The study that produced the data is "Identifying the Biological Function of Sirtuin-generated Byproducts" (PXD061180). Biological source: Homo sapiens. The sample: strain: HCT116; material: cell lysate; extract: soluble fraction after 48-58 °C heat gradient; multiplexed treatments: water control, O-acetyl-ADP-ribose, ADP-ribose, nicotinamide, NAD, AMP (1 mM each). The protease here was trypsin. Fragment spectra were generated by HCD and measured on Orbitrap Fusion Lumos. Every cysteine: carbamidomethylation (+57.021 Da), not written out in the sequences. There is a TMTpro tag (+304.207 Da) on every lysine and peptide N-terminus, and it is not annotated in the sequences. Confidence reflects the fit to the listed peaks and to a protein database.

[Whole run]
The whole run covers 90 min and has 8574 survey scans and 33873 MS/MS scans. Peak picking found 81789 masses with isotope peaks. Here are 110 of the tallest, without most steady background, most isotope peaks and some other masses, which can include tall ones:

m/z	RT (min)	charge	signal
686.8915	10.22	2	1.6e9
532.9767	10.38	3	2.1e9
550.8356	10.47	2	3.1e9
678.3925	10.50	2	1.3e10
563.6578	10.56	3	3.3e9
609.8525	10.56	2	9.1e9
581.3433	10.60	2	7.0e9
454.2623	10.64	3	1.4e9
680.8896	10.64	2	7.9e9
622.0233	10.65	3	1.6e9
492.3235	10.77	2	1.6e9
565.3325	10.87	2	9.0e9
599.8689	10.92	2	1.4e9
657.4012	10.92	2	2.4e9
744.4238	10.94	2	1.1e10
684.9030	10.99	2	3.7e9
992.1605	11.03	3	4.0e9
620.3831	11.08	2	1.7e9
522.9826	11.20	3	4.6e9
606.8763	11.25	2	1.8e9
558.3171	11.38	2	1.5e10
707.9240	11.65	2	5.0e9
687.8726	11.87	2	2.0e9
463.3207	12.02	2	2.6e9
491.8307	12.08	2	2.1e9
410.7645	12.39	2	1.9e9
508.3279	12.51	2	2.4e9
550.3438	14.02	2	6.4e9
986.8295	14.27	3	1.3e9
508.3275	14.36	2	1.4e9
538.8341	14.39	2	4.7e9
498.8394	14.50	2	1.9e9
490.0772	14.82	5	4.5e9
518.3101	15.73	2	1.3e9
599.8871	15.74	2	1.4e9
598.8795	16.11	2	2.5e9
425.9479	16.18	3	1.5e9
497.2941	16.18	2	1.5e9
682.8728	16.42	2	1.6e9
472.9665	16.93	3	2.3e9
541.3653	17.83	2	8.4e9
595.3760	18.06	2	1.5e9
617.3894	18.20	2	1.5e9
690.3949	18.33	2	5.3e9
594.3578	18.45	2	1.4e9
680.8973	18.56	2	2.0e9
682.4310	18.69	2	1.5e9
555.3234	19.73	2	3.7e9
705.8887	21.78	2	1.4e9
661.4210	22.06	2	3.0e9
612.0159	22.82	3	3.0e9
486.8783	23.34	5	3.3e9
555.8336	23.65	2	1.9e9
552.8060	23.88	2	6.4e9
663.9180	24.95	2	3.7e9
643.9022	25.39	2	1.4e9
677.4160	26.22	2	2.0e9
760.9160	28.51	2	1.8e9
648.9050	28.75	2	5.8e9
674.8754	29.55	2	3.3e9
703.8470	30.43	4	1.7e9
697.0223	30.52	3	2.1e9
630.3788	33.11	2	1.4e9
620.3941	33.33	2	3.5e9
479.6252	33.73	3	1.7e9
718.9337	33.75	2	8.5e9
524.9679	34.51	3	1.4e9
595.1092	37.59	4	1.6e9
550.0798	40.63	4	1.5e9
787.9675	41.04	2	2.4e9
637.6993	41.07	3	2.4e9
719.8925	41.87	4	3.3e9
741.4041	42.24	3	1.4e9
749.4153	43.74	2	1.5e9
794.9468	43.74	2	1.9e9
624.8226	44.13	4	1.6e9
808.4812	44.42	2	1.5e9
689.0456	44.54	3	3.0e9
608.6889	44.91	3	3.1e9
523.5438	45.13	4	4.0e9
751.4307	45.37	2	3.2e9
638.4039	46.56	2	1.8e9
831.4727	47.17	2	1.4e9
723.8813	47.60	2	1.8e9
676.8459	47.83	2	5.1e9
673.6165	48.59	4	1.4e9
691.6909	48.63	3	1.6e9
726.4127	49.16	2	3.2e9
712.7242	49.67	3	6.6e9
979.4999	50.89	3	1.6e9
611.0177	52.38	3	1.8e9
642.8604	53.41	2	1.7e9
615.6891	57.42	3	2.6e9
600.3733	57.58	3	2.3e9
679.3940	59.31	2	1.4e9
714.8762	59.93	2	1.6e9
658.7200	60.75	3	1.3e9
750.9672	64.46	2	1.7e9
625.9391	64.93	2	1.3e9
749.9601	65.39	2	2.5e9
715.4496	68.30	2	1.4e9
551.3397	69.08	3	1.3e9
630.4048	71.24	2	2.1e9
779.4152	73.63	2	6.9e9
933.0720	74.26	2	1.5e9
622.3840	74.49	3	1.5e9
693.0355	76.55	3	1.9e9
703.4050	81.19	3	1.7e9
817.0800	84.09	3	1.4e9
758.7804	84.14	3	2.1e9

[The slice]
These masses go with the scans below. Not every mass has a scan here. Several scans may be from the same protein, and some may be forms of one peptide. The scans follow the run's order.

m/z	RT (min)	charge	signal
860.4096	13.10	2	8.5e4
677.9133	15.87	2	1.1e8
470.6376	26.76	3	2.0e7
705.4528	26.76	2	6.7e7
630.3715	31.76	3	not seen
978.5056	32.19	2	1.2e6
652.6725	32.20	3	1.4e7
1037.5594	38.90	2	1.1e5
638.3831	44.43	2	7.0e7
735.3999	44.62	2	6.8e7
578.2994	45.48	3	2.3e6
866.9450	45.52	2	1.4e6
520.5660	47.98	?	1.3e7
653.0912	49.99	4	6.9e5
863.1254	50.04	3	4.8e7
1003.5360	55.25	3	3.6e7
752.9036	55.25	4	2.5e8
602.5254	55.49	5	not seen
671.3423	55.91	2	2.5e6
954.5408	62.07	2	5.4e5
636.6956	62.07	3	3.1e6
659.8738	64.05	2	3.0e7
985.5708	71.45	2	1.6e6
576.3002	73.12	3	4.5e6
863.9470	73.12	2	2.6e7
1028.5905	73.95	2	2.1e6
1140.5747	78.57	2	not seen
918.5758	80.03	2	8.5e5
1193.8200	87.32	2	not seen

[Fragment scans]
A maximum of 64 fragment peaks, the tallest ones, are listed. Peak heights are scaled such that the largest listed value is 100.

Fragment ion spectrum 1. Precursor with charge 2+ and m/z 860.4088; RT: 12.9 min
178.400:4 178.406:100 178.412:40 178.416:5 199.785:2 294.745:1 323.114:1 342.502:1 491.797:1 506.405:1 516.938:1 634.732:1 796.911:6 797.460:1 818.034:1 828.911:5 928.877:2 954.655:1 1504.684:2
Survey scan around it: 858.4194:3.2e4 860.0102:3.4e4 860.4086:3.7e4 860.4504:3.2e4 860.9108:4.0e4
Leading candidate: unassigned

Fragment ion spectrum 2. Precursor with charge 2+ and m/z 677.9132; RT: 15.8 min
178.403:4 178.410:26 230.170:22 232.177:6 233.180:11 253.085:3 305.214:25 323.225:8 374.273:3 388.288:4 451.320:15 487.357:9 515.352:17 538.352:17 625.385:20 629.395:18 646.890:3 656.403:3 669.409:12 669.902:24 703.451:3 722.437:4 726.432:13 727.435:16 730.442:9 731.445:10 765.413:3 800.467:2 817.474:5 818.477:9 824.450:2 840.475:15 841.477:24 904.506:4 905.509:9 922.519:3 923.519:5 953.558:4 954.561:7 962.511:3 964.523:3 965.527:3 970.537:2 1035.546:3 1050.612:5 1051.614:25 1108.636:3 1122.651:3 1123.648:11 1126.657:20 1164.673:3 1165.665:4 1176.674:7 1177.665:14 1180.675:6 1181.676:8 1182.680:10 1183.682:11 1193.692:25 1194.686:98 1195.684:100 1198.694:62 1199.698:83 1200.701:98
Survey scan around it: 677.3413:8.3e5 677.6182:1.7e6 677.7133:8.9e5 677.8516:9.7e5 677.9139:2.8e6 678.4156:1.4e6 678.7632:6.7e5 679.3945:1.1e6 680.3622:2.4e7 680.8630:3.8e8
Leading candidate: PLNTSSK
Confidence in the match: 98%
From: 5'-nucleotidase domain-containing protein 1 (NT5DC1, Q5TFE4)
Fragment assignments:
m/z 305.21: whole tag
m/z 374.27: a1+
m/z 451.32: y1+
m/z 487.36: a2+
m/z 515.35: b2+
m/z 538.35: y2+
m/z 625.39: y3+
m/z 629.40: b3+
m/z 726.43: y4+
m/z 730.44: b4+
m/z 817.47: b5+
m/z 840.48: y5+
m/z 904.51: b6+
m/z 953.56: y6+

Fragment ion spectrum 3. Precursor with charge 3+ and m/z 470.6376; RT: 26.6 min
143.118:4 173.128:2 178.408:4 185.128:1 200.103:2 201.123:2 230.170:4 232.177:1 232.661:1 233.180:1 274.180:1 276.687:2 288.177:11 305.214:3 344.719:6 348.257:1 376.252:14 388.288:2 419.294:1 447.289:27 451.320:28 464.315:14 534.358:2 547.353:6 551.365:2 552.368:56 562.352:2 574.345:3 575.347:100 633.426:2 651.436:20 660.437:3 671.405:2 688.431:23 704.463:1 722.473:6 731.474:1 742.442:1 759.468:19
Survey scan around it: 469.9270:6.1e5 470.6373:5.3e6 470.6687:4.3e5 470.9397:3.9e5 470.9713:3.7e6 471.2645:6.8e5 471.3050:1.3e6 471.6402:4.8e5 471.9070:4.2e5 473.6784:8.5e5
Leading candidate: AAQLAVTK
Confidence in the match: 99%
From: Putative E3 ubiquitin-protein ligase UBR7 (UBR7, Q8N806)
Fragment assignments:
m/z 173.13: int(VT-CO)
m/z 185.13: int(LA)
m/z 200.10: int(AQ)
m/z 201.12: int(VT)
m/z 276.69: y2++
m/z 305.21: whole tag
m/z 348.26: a1+
m/z 376.25: b1+
m/z 419.29: a2+
m/z 447.29: b2+
m/z 451.32: y1+
m/z 534.36: y2-H2O+
m/z 547.35: a3+
m/z 552.37: y2+
m/z 575.35: b3+
m/z 633.43: y3-H2O+
m/z 651.44: y3+
m/z 660.44: a4+
m/z 671.41: b4-NH3+
m/z 688.43: b4+
m/z 704.46: y4-H2O+
m/z 722.47: y4+
m/z 731.47: a5+
m/z 742.44: b5-NH3+
m/z 759.47: b5+

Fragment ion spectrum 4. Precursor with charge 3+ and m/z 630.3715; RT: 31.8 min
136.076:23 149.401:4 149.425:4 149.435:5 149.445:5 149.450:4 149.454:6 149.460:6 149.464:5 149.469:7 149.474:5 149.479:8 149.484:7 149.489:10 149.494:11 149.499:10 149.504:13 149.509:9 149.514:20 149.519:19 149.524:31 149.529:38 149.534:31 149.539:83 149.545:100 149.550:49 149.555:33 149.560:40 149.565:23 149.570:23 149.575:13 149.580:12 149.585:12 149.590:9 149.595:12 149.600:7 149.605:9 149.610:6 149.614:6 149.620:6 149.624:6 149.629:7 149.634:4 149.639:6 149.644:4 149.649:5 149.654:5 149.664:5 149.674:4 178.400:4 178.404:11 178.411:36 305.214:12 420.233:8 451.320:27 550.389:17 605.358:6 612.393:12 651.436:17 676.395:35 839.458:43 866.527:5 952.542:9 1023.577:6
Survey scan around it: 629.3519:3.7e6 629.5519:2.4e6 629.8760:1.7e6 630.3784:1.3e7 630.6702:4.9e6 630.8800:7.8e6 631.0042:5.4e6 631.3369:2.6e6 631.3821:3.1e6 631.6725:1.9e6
Leading candidate: ATAGAYIASQTVK
Confidence in the match: 99%
From: Proteasome subunit beta type-5 (PSMB5, P28074)
Fragment assignments:
m/z 136.08: Imm-Y
m/z 305.21: whole tag
m/z 451.32: y1+
m/z 550.39: y2+
m/z 605.36: b4+
m/z 651.44: y3+
m/z 676.40: b5+
m/z 839.46: b6+
m/z 866.53: y5+
m/z 952.54: b7+
m/z 1023.58: b8+

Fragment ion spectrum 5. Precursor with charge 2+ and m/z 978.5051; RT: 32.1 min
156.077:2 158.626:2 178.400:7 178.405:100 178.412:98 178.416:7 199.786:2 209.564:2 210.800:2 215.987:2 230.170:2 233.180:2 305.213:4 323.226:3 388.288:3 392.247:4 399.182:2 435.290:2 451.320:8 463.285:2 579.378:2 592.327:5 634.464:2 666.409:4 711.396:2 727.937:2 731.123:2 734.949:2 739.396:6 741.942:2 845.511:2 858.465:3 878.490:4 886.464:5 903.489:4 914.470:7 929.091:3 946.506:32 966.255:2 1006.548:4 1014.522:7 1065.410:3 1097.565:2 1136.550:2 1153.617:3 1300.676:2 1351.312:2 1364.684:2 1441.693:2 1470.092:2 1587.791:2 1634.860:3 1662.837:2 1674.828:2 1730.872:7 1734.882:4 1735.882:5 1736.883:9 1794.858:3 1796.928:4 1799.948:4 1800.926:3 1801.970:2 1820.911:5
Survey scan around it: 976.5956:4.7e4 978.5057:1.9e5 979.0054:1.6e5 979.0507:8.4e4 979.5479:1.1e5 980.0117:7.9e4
Leading candidate: SAEFFQM(+15.99)ESQK
Confidence in the match: 90%
From: Cullin-3 (CUL3, Q13618)
Fragment assignments:
m/z 305.21: whole tag
m/z 392.25: b1+
m/z 435.29: a2+
m/z 451.32: y1+
m/z 463.29: b2+
m/z 579.38: y2+
m/z 592.33: b3+
m/z 666.41: y3+
m/z 711.40: a4+
m/z 739.40: b4+
m/z 858.47: a5+
m/z 878.49: y5-CH4SO+
m/z 886.46: b5+
m/z 946.51: p-CH4SO++
m/z 1006.55: y6-CH4SO+
m/z 1014.52: b6+
m/z 1097.57: b7-CH4SO+
m/z 1153.62: y7-CH4SO+
m/z 1364.68: y8+
m/z 1441.69: b10-CH4SO+

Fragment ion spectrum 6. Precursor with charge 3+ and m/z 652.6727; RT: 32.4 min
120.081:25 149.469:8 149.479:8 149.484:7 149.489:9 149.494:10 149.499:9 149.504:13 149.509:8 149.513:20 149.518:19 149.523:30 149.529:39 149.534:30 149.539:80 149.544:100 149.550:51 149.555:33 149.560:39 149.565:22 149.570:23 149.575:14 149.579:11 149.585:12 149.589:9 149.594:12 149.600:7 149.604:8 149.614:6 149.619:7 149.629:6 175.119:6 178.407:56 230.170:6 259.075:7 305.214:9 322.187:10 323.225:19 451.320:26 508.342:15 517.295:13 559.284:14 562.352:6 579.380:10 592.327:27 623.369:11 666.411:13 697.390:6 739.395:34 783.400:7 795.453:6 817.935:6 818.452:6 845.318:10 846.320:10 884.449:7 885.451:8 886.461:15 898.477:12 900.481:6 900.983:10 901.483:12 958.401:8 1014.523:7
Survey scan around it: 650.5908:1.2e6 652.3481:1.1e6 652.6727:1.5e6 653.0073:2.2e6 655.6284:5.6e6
The same neutral mass as scan 5, at another charge and at about the same time. Recurring here: scan 5's b3+, b4+, b5+, b6+, y1+, y2+ and y3+.
Leading candidate: SAEFFQM(+15.99)ESQK
Confidence in the match: 99%
From: Cullin-3 (CUL3, Q13618)
Fragment assignments:
m/z 120.08: Imm-F
m/z 305.21: whole tag
m/z 451.32: y1+
m/z 562.35: y2-NH3+
m/z 579.38: y2+
m/z 592.33: b3+
m/z 666.41: y3+
m/z 739.40: b4+
m/z 795.45: y4+
m/z 886.46: b5+
m/z 1014.52: b6+

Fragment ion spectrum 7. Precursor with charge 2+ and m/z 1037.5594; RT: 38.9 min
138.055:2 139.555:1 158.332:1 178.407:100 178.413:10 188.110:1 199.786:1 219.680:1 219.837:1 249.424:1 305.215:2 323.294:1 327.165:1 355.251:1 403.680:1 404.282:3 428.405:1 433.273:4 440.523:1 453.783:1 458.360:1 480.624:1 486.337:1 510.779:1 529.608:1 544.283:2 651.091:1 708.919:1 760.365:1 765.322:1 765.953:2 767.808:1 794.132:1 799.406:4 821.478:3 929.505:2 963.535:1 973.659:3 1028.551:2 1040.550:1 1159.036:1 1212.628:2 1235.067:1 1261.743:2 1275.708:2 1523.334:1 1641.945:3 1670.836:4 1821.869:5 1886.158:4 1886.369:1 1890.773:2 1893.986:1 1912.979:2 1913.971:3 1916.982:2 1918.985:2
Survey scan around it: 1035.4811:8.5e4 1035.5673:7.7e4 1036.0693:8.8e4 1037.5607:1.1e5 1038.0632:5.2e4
Leading candidate: VSLEETAQLPSAPQGSR
Confidence in the match: 90%
From: Partner of Y14 and mago (PYM1, Q9BRP8)
Fragment assignments:
m/z 305.22: whole tag
m/z 404.28: b1+
m/z 544.28: y5+
m/z 799.41: y8+
m/z 963.54: b6+
m/z 1028.55: p-H2O++
m/z 1040.55: y10+
m/z 1212.63: y12+
m/z 1275.71: b9+
m/z 1670.84: y16+

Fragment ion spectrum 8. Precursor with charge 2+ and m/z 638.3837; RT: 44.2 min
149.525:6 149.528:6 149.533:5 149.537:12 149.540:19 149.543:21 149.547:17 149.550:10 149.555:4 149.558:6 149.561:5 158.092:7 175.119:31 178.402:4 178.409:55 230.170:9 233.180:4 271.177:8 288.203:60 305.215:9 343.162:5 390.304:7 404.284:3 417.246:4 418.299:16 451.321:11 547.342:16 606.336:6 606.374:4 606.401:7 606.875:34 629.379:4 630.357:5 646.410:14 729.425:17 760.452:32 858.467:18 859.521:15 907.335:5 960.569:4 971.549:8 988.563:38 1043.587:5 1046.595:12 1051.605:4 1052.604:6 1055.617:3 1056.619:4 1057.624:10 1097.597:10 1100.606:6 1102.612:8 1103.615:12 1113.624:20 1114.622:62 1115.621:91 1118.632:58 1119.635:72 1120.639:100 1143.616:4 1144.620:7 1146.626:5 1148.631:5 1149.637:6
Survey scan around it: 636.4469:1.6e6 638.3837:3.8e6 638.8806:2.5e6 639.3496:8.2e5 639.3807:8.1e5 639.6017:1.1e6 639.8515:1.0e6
Leading candidate: IEVNVELR
Confidence in the match: 99%
From: Importin subunit alpha-1 (KPNA2, P52292)
Fragment assignments:
m/z 158.09: y1-NH3+
m/z 175.12: y1+
m/z 271.18: y2-NH3+
m/z 288.20: y2+
m/z 305.22: whole tag
m/z 343.16: int(EVN)
m/z 390.30: a1+
m/z 417.25: y3+
m/z 418.30: b1+
m/z 547.34: b2+
m/z 629.38: p-H2O++
m/z 630.36: y5+
m/z 646.41: b3+
m/z 729.43: y6+
m/z 760.45: b4+
m/z 858.47: y7+
m/z 859.52: b5+
m/z 960.57: a6+
m/z 988.56: b6+

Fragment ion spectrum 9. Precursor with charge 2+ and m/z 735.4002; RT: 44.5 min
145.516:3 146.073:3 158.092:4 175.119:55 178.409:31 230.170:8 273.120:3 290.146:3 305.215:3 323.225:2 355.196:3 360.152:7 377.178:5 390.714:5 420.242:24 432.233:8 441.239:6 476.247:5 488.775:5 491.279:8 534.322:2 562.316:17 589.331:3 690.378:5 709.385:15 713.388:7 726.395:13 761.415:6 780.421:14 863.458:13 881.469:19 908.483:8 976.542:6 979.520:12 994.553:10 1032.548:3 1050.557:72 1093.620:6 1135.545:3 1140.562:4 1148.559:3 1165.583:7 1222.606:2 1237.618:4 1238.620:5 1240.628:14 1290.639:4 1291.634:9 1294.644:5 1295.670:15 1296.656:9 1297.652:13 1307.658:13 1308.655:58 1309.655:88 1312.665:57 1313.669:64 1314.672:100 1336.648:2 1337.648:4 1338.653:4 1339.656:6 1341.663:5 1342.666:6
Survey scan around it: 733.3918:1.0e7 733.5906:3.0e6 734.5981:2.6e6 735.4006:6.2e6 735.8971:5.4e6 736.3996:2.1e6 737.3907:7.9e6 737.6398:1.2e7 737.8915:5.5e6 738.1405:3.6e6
Leading candidate: DAAFATLVSDR
Confidence in the match: 99%
From: Nuclear pore complex protein Nup85 (NUP85, Q9BW27)
Fragment assignments:
m/z 158.09: y1-NH3+
m/z 175.12: y1+
m/z 273.12: y2-NH3+
m/z 290.15: y2+
m/z 305.22: whole tag
m/z 360.15: y3-NH3+
m/z 377.18: y3+
m/z 420.24: b1+
m/z 476.25: y4+
m/z 491.28: b2+
m/z 534.32: a3+
m/z 562.32: b3+
m/z 589.33: y5+
m/z 690.38: y6+
m/z 709.39: b4+
m/z 726.40: p-H2O++
m/z 761.42: y7+
m/z 780.42: b5+
m/z 863.46: b6-H2O+
m/z 881.47: b6+
m/z 908.48: y8+
m/z 976.54: b7-H2O+
m/z 979.52: y9+
m/z 994.55: b7+
m/z 1032.55: y10-H2O+
m/z 1050.56: y10+
m/z 1093.62: b8+
m/z 1295.67: b10+

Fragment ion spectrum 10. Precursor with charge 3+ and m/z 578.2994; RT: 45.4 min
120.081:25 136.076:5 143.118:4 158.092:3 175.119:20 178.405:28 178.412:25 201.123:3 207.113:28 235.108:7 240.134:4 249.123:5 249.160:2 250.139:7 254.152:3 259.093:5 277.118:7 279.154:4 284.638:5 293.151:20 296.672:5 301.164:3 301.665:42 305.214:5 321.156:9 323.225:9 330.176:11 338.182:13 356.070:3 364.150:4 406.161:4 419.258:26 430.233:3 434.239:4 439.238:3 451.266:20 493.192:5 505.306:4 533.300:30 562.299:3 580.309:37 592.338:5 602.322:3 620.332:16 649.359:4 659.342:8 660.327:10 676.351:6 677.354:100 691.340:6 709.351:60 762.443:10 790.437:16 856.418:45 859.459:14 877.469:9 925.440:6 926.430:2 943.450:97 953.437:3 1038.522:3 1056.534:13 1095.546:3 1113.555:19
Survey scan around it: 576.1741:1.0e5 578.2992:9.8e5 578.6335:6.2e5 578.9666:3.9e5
Leading candidate: NNSGLSFEELYR
Confidence in the match: 99%
From: Cullin-3 (CUL3, Q13618)
Fragment assignments:
m/z 120.08: Imm-F
m/z 136.08: Imm-Y
m/z 158.09: y1-NH3+
m/z 175.12: y1+
m/z 201.12: int(LS)
m/z 207.11: int(SF-CO)
m/z 235.11: int(SF)
m/z 249.12: int(FE-CO)
m/z 259.09: int(EE)
m/z 277.12: int(FE)
m/z 305.21: whole tag
m/z 321.16: y2-NH3+
m/z 338.18: y2+
m/z 364.15: int(SFE)
m/z 406.16: int(FEE)
m/z 419.26: b1+
m/z 434.24: y3-NH3+
m/z 451.27: y3+
m/z 493.19: int(SFEE)
m/z 505.31: a2+
m/z 533.30: b2+
m/z 562.30: y4-H2O+
m/z 580.31: y4+
m/z 592.34: a3+
m/z 602.32: b3-H2O+
m/z 620.33: b3+
m/z 649.36: a4+
m/z 659.34: b4-H2O+
m/z 660.33: b4-NH3+
m/z 677.35: b4+
m/z 691.34: y5-H2O+
m/z 709.35: y5+
m/z 762.44: a5+
m/z 790.44: b5+
m/z 856.42: y6+
m/z 859.46: b6-H2O+
m/z 877.47: b6+
m/z 925.44: y7-H2O+
m/z 926.43: y7-NH3+
m/z 943.45: y7+
m/z 1038.52: y8-H2O+
m/z 1056.53: y8+
m/z 1095.55: y9-H2O+
m/z 1113.56: y9+

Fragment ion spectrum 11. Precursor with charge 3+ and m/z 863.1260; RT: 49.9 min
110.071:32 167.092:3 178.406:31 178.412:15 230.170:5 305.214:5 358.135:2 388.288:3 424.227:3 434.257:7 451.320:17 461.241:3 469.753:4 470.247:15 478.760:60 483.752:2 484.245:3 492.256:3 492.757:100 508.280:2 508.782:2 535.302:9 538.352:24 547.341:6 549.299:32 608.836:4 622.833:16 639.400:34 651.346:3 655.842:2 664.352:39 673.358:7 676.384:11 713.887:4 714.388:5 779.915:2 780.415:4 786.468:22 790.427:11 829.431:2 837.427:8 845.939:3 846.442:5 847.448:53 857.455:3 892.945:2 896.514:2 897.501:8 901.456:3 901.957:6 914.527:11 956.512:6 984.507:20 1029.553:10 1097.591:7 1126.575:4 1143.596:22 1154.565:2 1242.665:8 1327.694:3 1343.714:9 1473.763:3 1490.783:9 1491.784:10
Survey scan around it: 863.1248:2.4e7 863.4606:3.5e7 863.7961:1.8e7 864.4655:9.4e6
Leading candidate: EIENGHIFTVNDQFTSK
Confidence in the match: 99%
From: Cullin-3 (CUL3, Q13618)
Fragment assignments:
m/z 110.07: Imm-H
m/z 305.21: whole tag
m/z 358.14: int(NDQ)
m/z 434.26: b1+
m/z 451.32: y1+
m/z 483.75: b6-H2O++
m/z 484.25: b6-NH3++
m/z 492.76: b6++
m/z 538.35: y2+
m/z 547.34: b2+
m/z 549.30: b7++
m/z 622.83: b8++
m/z 639.40: y3+
m/z 664.35: b9-H2O++
m/z 673.36: b9++
m/z 676.38: b3+
m/z 713.89: b10-H2O++
m/z 714.39: b10-H2O++ 13C
m/z 779.92: b11++
m/z 780.42: b11++ 13C
m/z 786.47: y4+
m/z 790.43: b4+
m/z 829.43: b5-H2O+
m/z 837.43: b12++
m/z 847.45: b5+
m/z 857.46: p-NH3+++
m/z 892.95: b13-NH3++
m/z 896.51: y5-H2O+
m/z 897.50: y5-NH3+
m/z 901.46: b13++
m/z 901.96: b13++ 13C
m/z 914.53: y5+
m/z 956.51: a6+
m/z 984.51: b6+
m/z 1029.55: y6+
m/z 1097.59: b7+
m/z 1126.58: y7-NH3+
m/z 1143.60: y7+
m/z 1242.67: y8+
m/z 1327.69: b9-H2O+
m/z 1343.71: y9+
m/z 1473.76: y10-NH3+
m/z 1490.78: y10+
m/z 1491.78: y10+ 13C

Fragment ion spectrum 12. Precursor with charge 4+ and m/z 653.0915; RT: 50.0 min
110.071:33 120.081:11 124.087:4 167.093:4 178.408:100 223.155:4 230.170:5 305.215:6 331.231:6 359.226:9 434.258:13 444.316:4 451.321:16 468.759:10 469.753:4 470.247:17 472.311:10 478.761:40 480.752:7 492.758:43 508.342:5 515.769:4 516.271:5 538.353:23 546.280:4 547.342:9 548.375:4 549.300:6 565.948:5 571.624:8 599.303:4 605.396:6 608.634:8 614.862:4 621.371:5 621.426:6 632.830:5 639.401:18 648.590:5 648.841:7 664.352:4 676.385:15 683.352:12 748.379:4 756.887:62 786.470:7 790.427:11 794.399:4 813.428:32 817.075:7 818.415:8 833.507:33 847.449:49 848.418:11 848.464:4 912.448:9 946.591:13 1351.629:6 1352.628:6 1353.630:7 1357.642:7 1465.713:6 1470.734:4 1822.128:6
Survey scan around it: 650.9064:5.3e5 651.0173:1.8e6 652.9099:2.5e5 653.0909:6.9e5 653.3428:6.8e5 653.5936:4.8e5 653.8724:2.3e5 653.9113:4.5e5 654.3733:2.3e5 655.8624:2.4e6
Against scan 11, the neutral mass is about 21.98 Da heavier. Recurring here: that scan's b4+, b5+, b6++, b7++, y1+, y2+, y3+ and y4+. Shifted by that mass, divided by the ion's charge: that scan's b12++ to 848.42, b13++ to 912.45.
Leading candidate: EIENGHIFTVNDQFTSK + a sodium ion in place of a proton (+21.982 Da) (site open)
Confidence in the match: 90%
From: Cullin-3 (CUL3, Q13618)
Fragment assignments:
m/z 110.07: Imm-H
m/z 120.08: Imm-F
m/z 305.22: whole tag
m/z 434.26: b1+
m/z 451.32: y1+
m/z 492.76: b6++
m/z 538.35: y2+
m/z 547.34: b2+
m/z 549.30: b7++
m/z 632.83: y8++
m/z 639.40: y3+
m/z 648.59: p-H2O++++
m/z 648.84: p-NH3++++
m/z 664.35: b9-H2O++
m/z 676.39: b3+
m/z 683.35: y9++
m/z 748.38: y10-NH3++
m/z 756.89: y10++
m/z 786.47: y4+
m/z 790.43: b4+
m/z 813.43: y11++
m/z 847.45: b5+
m/z 848.42: b12++
m/z 912.45: b13++

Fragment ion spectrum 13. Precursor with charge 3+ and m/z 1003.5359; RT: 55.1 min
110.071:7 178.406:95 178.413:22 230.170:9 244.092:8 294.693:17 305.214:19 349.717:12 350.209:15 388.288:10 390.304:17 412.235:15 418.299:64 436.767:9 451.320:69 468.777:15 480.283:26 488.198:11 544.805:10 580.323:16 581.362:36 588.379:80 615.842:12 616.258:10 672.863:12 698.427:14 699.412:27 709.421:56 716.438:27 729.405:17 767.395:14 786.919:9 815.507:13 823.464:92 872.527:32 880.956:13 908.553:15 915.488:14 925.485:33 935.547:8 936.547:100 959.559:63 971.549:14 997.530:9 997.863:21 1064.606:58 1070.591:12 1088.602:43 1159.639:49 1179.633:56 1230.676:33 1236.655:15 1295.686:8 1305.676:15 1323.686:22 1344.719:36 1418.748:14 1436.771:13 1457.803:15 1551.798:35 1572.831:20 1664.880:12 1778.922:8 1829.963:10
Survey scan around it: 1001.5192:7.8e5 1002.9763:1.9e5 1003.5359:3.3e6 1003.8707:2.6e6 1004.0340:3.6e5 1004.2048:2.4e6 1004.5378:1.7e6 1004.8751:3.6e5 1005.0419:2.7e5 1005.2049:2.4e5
Leading candidate: IYQNIQDGSLDLNAAESGVQHK
Confidence in the match: 99%
From: Ras-related protein Rab-14 (RAB14, P61106)
Fragment assignments:
m/z 110.07: Imm-H
m/z 244.09: int(QD)
m/z 294.69: y2++
m/z 305.21: whole tag
m/z 350.21: y3-NH3++
m/z 390.30: a1+
m/z 418.30: b1+
m/z 436.77: y5++
m/z 451.32: y1+
m/z 480.28: y6++
m/z 544.81: y7++
m/z 580.32: y8++
m/z 581.36: b2+
m/z 588.38: y2+
m/z 615.84: y9++
m/z 672.86: y10++
m/z 698.43: y3-H2O+
m/z 699.41: y3-NH3+
m/z 709.42: b3+
m/z 716.44: y3+
m/z 729.41: y11++
m/z 767.40: y19+++
m/z 786.92: y12++
m/z 815.51: y4+
m/z 823.46: b4+
m/z 872.53: y5+
m/z 908.55: a5+
m/z 915.49: y15++
m/z 936.55: b5+
m/z 959.56: y6+
m/z 997.53: p-H2O+++
m/z 997.86: p-NH3+++
m/z 1064.61: b6+
m/z 1070.59: y7-H2O+
m/z 1088.60: y7+
m/z 1159.64: y8+
m/z 1179.63: b7+
m/z 1230.68: y9+
m/z 1236.66: b8+
m/z 1295.69: a9+
m/z 1305.68: b9-H2O+
m/z 1323.69: b9+
m/z 1344.72: y10+
m/z 1418.75: b10-H2O+
m/z 1436.77: b10+
m/z 1457.80: y11+
m/z 1551.80: b11+
m/z 1572.83: y12+
m/z 1664.88: b12+
m/z 1778.92: b13+
m/z 1829.96: y15+

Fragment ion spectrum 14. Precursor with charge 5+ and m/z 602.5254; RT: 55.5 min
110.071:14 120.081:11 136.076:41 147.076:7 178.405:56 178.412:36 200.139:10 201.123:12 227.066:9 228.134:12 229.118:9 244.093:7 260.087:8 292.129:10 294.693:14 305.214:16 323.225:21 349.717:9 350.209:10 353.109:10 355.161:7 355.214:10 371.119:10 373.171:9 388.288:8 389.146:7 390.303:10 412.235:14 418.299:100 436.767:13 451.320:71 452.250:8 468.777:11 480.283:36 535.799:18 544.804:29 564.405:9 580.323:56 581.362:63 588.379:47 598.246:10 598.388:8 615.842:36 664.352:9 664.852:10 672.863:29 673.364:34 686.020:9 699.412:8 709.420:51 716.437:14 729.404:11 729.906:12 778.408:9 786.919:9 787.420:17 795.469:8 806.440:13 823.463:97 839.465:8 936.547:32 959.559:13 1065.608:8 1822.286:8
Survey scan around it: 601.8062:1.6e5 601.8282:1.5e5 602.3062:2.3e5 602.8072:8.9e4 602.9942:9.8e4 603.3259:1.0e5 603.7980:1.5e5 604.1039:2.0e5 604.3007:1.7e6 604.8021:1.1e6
The same neutral mass as scan 13, in a different charge state and at about the same time. Recurring here: scan 13's y6+, y6++, y7++, y8++, y9++, y10++, y11++ and y12++.
Leading candidate: IYQNIQDGSLDLNAAESGVQHK
Confidence in the match: 99%
From: Ras-related protein Rab-14 (RAB14, P61106)
Fragment assignments:
m/z 110.07: Imm-H
m/z 136.08: Imm-Y
m/z 200.14: int(NI-CO)
m/z 201.12: int(SL)
m/z 228.13: int(NI)
m/z 229.12: int(LD)
m/z 244.09: int(QD)
m/z 260.09: int(DGS)
m/z 292.13: int(YQ)
m/z 294.69: y2++
m/z 305.21: whole tag
m/z 350.21: y3-NH3++
m/z 373.17: int(DGSL)
m/z 390.30: a1+
m/z 418.30: b1+
m/z 436.77: y5++
m/z 451.32: y1+
m/z 480.28: y6++
m/z 535.80: y7-H2O++
m/z 544.80: y7++
m/z 580.32: y8++
m/z 581.36: b2+
m/z 588.38: y2+
m/z 615.84: y9++
m/z 664.35: y10-NH3++
m/z 664.85: y10-NH3++ 13C
m/z 672.86: y10++
m/z 673.36: y10++ 13C
m/z 699.41: y3-NH3+
m/z 709.42: b3+
m/z 716.44: y3+
m/z 729.40: y11++
m/z 729.91: y11++ 13C
m/z 778.41: y12-NH3++
m/z 786.92: y12++
m/z 787.42: y12++ 13C
m/z 795.47: a4+
m/z 806.44: b4-NH3+
m/z 823.46: b4+
m/z 936.55: b5+
m/z 959.56: y6+

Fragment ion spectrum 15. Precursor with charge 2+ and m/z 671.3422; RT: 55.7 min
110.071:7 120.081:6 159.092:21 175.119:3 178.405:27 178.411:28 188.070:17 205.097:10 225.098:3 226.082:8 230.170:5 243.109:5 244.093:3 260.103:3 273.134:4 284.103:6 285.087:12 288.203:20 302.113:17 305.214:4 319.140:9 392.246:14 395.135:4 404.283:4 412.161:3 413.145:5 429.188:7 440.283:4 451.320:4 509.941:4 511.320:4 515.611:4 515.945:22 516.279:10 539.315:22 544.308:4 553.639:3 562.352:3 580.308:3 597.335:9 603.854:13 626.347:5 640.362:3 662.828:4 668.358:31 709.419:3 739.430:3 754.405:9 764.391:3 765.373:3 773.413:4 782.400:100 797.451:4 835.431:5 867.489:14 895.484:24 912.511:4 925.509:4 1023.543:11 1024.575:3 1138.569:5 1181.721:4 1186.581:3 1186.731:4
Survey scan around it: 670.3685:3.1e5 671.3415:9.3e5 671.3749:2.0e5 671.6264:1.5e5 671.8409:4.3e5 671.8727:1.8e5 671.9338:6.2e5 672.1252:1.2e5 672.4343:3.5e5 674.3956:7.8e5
Leading candidate: SFENIQNW
Confidence in the match: 99%
From: Ras-related protein Rab-13 (RAB13, P51153)
Fragment assignments:
m/z 120.08: Imm-F
m/z 159.09: Imm-W
m/z 205.10: y1+
m/z 226.08: int(EN-H2O)
m/z 243.11: int(QN)
m/z 244.09: int(EN)
m/z 302.11: y2-NH3+
m/z 305.21: whole tag
m/z 319.14: y2+
m/z 392.25: b1+
m/z 429.19: y3-H2O+
m/z 511.32: a2+
m/z 539.32: b2+
m/z 640.36: a3+
m/z 662.83: p-NH3++
m/z 668.36: b3+
m/z 754.41: a4+
m/z 764.39: b4-H2O+
m/z 765.37: b4-NH3+
m/z 782.40: b4+
m/z 867.49: a5+
m/z 895.48: b5+
m/z 1023.54: b6+

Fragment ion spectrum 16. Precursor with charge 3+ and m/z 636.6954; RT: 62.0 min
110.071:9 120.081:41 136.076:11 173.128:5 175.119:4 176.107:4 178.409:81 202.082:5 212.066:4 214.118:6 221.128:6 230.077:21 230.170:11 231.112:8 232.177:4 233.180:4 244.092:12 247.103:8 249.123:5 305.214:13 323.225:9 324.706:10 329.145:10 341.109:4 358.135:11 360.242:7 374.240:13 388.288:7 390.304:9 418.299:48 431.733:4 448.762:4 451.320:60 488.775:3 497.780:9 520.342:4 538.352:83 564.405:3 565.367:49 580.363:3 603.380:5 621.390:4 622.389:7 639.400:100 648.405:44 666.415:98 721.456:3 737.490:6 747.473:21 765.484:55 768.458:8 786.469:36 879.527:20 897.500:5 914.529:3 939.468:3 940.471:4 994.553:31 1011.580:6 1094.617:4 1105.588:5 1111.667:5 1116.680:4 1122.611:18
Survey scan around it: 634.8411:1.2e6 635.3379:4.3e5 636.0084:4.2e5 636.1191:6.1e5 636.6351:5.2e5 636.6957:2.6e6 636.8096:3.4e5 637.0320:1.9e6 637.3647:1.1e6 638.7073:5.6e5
Against scan 11, the neutral mass is about 679.29 Da lighter. The peaks in common include that scan's y1+, y2+, y3+, y4+ and y5+. Shifted by that mass: that scan's b7+ to 418.30 (b1+ here).
Leading candidate: IFTVNDQFTSK
Confidence in the match: 99%
From: Cullin-3 (CUL3, Q13618)
Fragment assignments:
m/z 120.08: Imm-F
m/z 202.08: int(ND-CO)
m/z 214.12: int(VN)
m/z 221.13: int(FT-CO)
m/z 230.08: int(ND)
m/z 231.11: int(FT-H2O)
m/z 244.09: int(DQ)
m/z 249.12: int(FT)
m/z 305.21: whole tag
m/z 329.15: int(VND)
m/z 358.14: int(NDQ)
m/z 390.30: a1+
m/z 418.30: b1+
m/z 448.76: y5-H2O++
m/z 451.32: y1+
m/z 520.34: y2-H2O+
m/z 538.35: y2+
m/z 565.37: b2+
m/z 621.39: y3-H2O+
m/z 639.40: y3+
m/z 648.41: b3-H2O+
m/z 666.42: b3+
m/z 737.49: a4+
m/z 747.47: b4-H2O+
m/z 765.48: b4+
m/z 768.46: y4-H2O+
m/z 786.47: y4+
m/z 879.53: b5+
m/z 897.50: y5-NH3+
m/z 914.53: y5+
m/z 994.55: b6+
m/z 1094.62: a7+
m/z 1105.59: b7-NH3+
m/z 1122.61: b7+

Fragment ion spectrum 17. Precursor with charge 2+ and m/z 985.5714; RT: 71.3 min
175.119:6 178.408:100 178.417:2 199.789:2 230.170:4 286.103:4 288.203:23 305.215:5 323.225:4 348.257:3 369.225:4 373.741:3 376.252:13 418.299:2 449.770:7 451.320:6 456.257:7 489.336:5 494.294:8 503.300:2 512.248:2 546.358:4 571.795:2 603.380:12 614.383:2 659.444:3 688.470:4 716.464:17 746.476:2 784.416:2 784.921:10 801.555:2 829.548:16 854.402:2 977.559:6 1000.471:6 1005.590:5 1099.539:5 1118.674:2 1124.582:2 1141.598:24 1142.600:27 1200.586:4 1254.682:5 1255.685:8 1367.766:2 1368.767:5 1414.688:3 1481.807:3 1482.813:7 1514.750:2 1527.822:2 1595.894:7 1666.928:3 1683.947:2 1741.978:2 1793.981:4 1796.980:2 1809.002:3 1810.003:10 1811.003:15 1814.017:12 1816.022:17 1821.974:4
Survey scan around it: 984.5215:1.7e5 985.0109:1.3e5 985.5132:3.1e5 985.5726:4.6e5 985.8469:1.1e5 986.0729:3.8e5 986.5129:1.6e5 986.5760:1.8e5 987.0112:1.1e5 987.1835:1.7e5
Leading candidate: ALNLLPANTQINDIR
Confidence in the match: 99%
From: Vam6/Vps39-like protein (VPS39, Q96JC1)
Fragment assignments:
m/z 175.12: y1+
m/z 288.20: y2+
m/z 305.22: whole tag
m/z 348.26: a1+
m/z 376.25: b1+
m/z 489.34: b2+
m/z 512.25: int(PANTQ)
m/z 603.38: b3+
m/z 688.47: a4+
m/z 716.46: b4+
m/z 801.56: a5+
m/z 829.55: b5+
m/z 1141.60: y10+
m/z 1142.60: y10+ 13C
m/z 1254.68: y11+
m/z 1367.77: y12+
m/z 1481.81: y13+

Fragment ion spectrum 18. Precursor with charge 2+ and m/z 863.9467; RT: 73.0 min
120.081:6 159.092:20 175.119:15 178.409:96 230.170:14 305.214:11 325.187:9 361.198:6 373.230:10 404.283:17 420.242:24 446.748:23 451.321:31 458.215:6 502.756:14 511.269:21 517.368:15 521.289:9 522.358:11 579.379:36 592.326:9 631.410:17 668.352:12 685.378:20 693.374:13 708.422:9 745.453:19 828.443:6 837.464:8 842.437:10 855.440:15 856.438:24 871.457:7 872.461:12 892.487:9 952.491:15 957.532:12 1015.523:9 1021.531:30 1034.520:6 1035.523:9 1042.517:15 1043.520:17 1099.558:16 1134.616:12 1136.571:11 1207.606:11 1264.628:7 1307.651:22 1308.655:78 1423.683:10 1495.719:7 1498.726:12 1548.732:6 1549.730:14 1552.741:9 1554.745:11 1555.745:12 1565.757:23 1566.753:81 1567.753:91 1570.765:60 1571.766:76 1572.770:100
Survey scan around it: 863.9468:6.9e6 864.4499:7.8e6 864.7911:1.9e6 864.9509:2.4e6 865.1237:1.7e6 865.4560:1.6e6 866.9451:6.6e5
Leading candidate: DTATYWPLNWR
Confidence in the match: 99%
From: Putative E3 ubiquitin-protein ligase UBR7 (UBR7, Q8N806)
Fragment assignments:
m/z 159.09: Imm-W
m/z 175.12: y1+
m/z 305.21: whole tag
m/z 361.20: y2+
m/z 420.24: b1+
m/z 458.22: y3-NH3+
m/z 521.29: b2+
m/z 592.33: b3+
m/z 668.35: y5-NH3+
m/z 685.38: y5+
m/z 693.37: b4+
m/z 828.44: a5+
m/z 855.44: p-NH3++
m/z 856.44: b5+
m/z 871.46: y6+
m/z 1034.52: y7+
m/z 1042.52: b6+
m/z 1043.52: b6+ 13C
m/z 1307.65: y10+

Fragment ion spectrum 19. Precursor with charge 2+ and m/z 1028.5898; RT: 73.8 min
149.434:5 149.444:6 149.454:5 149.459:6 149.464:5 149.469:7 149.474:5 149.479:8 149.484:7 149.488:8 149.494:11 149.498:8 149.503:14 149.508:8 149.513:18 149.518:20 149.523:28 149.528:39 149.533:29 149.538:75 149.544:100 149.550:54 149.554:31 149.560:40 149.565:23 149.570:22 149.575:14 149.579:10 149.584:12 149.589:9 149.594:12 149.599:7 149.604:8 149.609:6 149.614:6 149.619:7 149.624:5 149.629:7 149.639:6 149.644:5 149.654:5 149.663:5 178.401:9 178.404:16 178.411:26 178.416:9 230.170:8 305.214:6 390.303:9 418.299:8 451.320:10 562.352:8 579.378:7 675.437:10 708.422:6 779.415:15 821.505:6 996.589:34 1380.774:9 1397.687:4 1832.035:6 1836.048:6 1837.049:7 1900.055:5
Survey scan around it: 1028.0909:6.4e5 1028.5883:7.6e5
Leading candidate: IM(+15.99)LGDEAALLEQK at M+1
Confidence in the match: 60%
Other possibilities: anything else (40%)
From: Nuclear pore complex protein Nup85 (NUP85, Q9BW27), if the peptide is right
Fragment assignments:
m/z 305.21: whole tag
m/z 390.30: a1+
m/z 418.30: b1+
m/z 451.32: y1+
m/z 562.35: y2-NH3+
m/z 579.38: y2+
m/z 708.42: y3+
m/z 821.51: y4+

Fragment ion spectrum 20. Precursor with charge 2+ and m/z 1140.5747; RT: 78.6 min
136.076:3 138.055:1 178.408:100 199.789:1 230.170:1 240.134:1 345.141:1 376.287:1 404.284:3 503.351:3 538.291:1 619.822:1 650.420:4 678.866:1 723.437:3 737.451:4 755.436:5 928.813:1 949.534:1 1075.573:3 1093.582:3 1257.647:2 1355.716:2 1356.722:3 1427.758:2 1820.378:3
Leading candidate: VVFSPDGSYVAAGSAEGSLY
Confidence in the match: 90%
From: Autophagy-related protein 16-1 (ATG16L1, Q676U5)
Fragment assignments:
m/z 136.08: Imm-Y
m/z 376.29: a1+
m/z 404.28: b1+
m/z 503.35: b2+
m/z 650.42: b3+
m/z 737.45: b4+
m/z 949.53: b6+
m/z 1075.57: b8-H2O+
m/z 1093.58: b8+
m/z 1355.72: b10+
m/z 1356.72: b10+ 13C

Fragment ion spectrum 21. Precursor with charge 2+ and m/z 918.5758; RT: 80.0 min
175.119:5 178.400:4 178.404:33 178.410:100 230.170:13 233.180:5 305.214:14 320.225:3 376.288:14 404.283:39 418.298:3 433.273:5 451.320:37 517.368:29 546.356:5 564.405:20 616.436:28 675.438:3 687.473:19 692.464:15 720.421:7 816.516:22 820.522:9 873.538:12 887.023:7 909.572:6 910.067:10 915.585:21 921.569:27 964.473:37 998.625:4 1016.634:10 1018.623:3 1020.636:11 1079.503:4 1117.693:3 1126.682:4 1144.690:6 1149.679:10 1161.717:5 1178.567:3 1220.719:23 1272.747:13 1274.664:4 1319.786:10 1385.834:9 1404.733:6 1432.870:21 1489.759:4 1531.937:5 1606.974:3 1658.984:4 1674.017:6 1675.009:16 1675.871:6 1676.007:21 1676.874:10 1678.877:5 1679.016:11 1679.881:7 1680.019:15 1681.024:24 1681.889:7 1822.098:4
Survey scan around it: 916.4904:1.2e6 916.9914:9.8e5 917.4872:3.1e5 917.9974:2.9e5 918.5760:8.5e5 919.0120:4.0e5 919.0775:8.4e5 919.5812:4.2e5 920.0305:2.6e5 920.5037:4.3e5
Leading candidate: VLVAEVTQQLK
Confidence in the match: 99%
From: Cullin-3 (CUL3, Q13618)
Fragment assignments:
m/z 305.21: whole tag
m/z 376.29: a1+
m/z 404.28: b1+
m/z 451.32: y1+
m/z 517.37: b2+
m/z 564.41: y2+
m/z 616.44: b3+
m/z 675.44: y3-NH3+
m/z 687.47: b4+
m/z 692.46: y3+
m/z 816.52: b5+
m/z 820.52: y4+
m/z 909.57: p-H2O++
m/z 910.07: p-NH3++
m/z 915.59: b6+
m/z 921.57: y5+
m/z 998.63: b7-H2O+
m/z 1016.63: b7+
m/z 1020.64: y6+
m/z 1126.68: b8-H2O+
m/z 1144.69: b8+
m/z 1149.68: y7+
m/z 1220.72: y8+
m/z 1272.75: b9+
m/z 1319.79: y9+
m/z 1385.83: b10+
m/z 1432.87: y10+

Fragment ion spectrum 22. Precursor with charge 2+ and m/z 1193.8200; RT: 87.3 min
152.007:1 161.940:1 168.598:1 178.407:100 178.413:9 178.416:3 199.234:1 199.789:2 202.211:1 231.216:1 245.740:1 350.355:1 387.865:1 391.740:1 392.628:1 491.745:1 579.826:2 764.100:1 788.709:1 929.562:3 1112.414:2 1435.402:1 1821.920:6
Leading candidate: unknown

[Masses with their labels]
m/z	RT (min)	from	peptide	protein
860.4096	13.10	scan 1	unlabelled	-
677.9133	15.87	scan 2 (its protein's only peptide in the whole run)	PLNTSSK	NT5DC1 (rests on one peptide)
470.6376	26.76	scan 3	AAQLAVTK	UBR7
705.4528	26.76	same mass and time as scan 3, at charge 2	AAQLAVTK	UBR7
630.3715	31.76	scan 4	ATAGAYIASQTVK	PSMB5
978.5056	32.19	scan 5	SAEFFQM(+15.99)ESQK	CUL3
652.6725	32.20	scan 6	SAEFFQM(+15.99)ESQK	CUL3
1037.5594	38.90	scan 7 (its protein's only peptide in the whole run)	VSLEETAQLPSAPQGSR	PYM1 (rests on one peptide)
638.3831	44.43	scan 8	IEVNVELR	KPNA2
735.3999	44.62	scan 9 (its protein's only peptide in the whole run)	DAAFATLVSDR	NUP85 (rests on one peptide)
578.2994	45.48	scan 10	NNSGLSFEELYR	CUL3
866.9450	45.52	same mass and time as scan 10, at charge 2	NNSGLSFEELYR	CUL3
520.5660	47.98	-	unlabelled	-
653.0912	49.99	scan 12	EIENGHIFTVNDQFTSK with a sodium ion in place of a proton (+21.982 Da) (unlocalised)	CUL3
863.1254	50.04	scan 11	EIENGHIFTVNDQFTSK	CUL3
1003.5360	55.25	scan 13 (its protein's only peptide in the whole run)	IYQNIQDGSLDLNAAESGVQHK	RAB14 (rests on one peptide)
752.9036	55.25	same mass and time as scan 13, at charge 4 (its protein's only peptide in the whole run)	IYQNIQDGSLDLNAAESGVQHK	RAB14 (rests on one peptide)
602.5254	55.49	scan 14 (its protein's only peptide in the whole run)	IYQNIQDGSLDLNAAESGVQHK	RAB14 (rests on one peptide)
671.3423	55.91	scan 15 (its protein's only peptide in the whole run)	SFENIQNW	RAB13 (rests on one peptide)
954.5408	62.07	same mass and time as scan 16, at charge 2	IFTVNDQFTSK	CUL3
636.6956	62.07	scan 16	IFTVNDQFTSK	CUL3
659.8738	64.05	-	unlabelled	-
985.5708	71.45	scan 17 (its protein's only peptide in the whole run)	ALNLLPANTQINDIR	VPS39 (rests on one peptide)
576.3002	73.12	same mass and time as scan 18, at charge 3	DTATYWPLNWR	UBR7
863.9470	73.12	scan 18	DTATYWPLNWR	UBR7
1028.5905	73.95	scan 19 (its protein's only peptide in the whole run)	IM(+15.99)LGDEAALLEQK at M+1 (uncertain)	NUP85, if the peptide is right (rests on one peptide)
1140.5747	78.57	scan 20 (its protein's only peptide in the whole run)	VVFSPDGSYVAAGSAEGSLY	ATG16L1 (rests on one peptide)
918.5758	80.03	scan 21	VLVAEVTQQLK	CUL3
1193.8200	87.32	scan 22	unlabelled	-

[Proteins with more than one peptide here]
- Scans 3 and 18: 2 peptides of Putative E3 ubiquitin-protein ligase UBR7 (UBR7, Q8N806). These scans cover residues 196-203 and 300-310 of its 425 residues.
- Scans 5, 6, 10, 11, 12, 16 and 21: 5 peptides of Cullin-3 (CUL3, Q13618). These scans cover residues 48-59, 213-223, 652-668 and 721-731 of its 768 residues.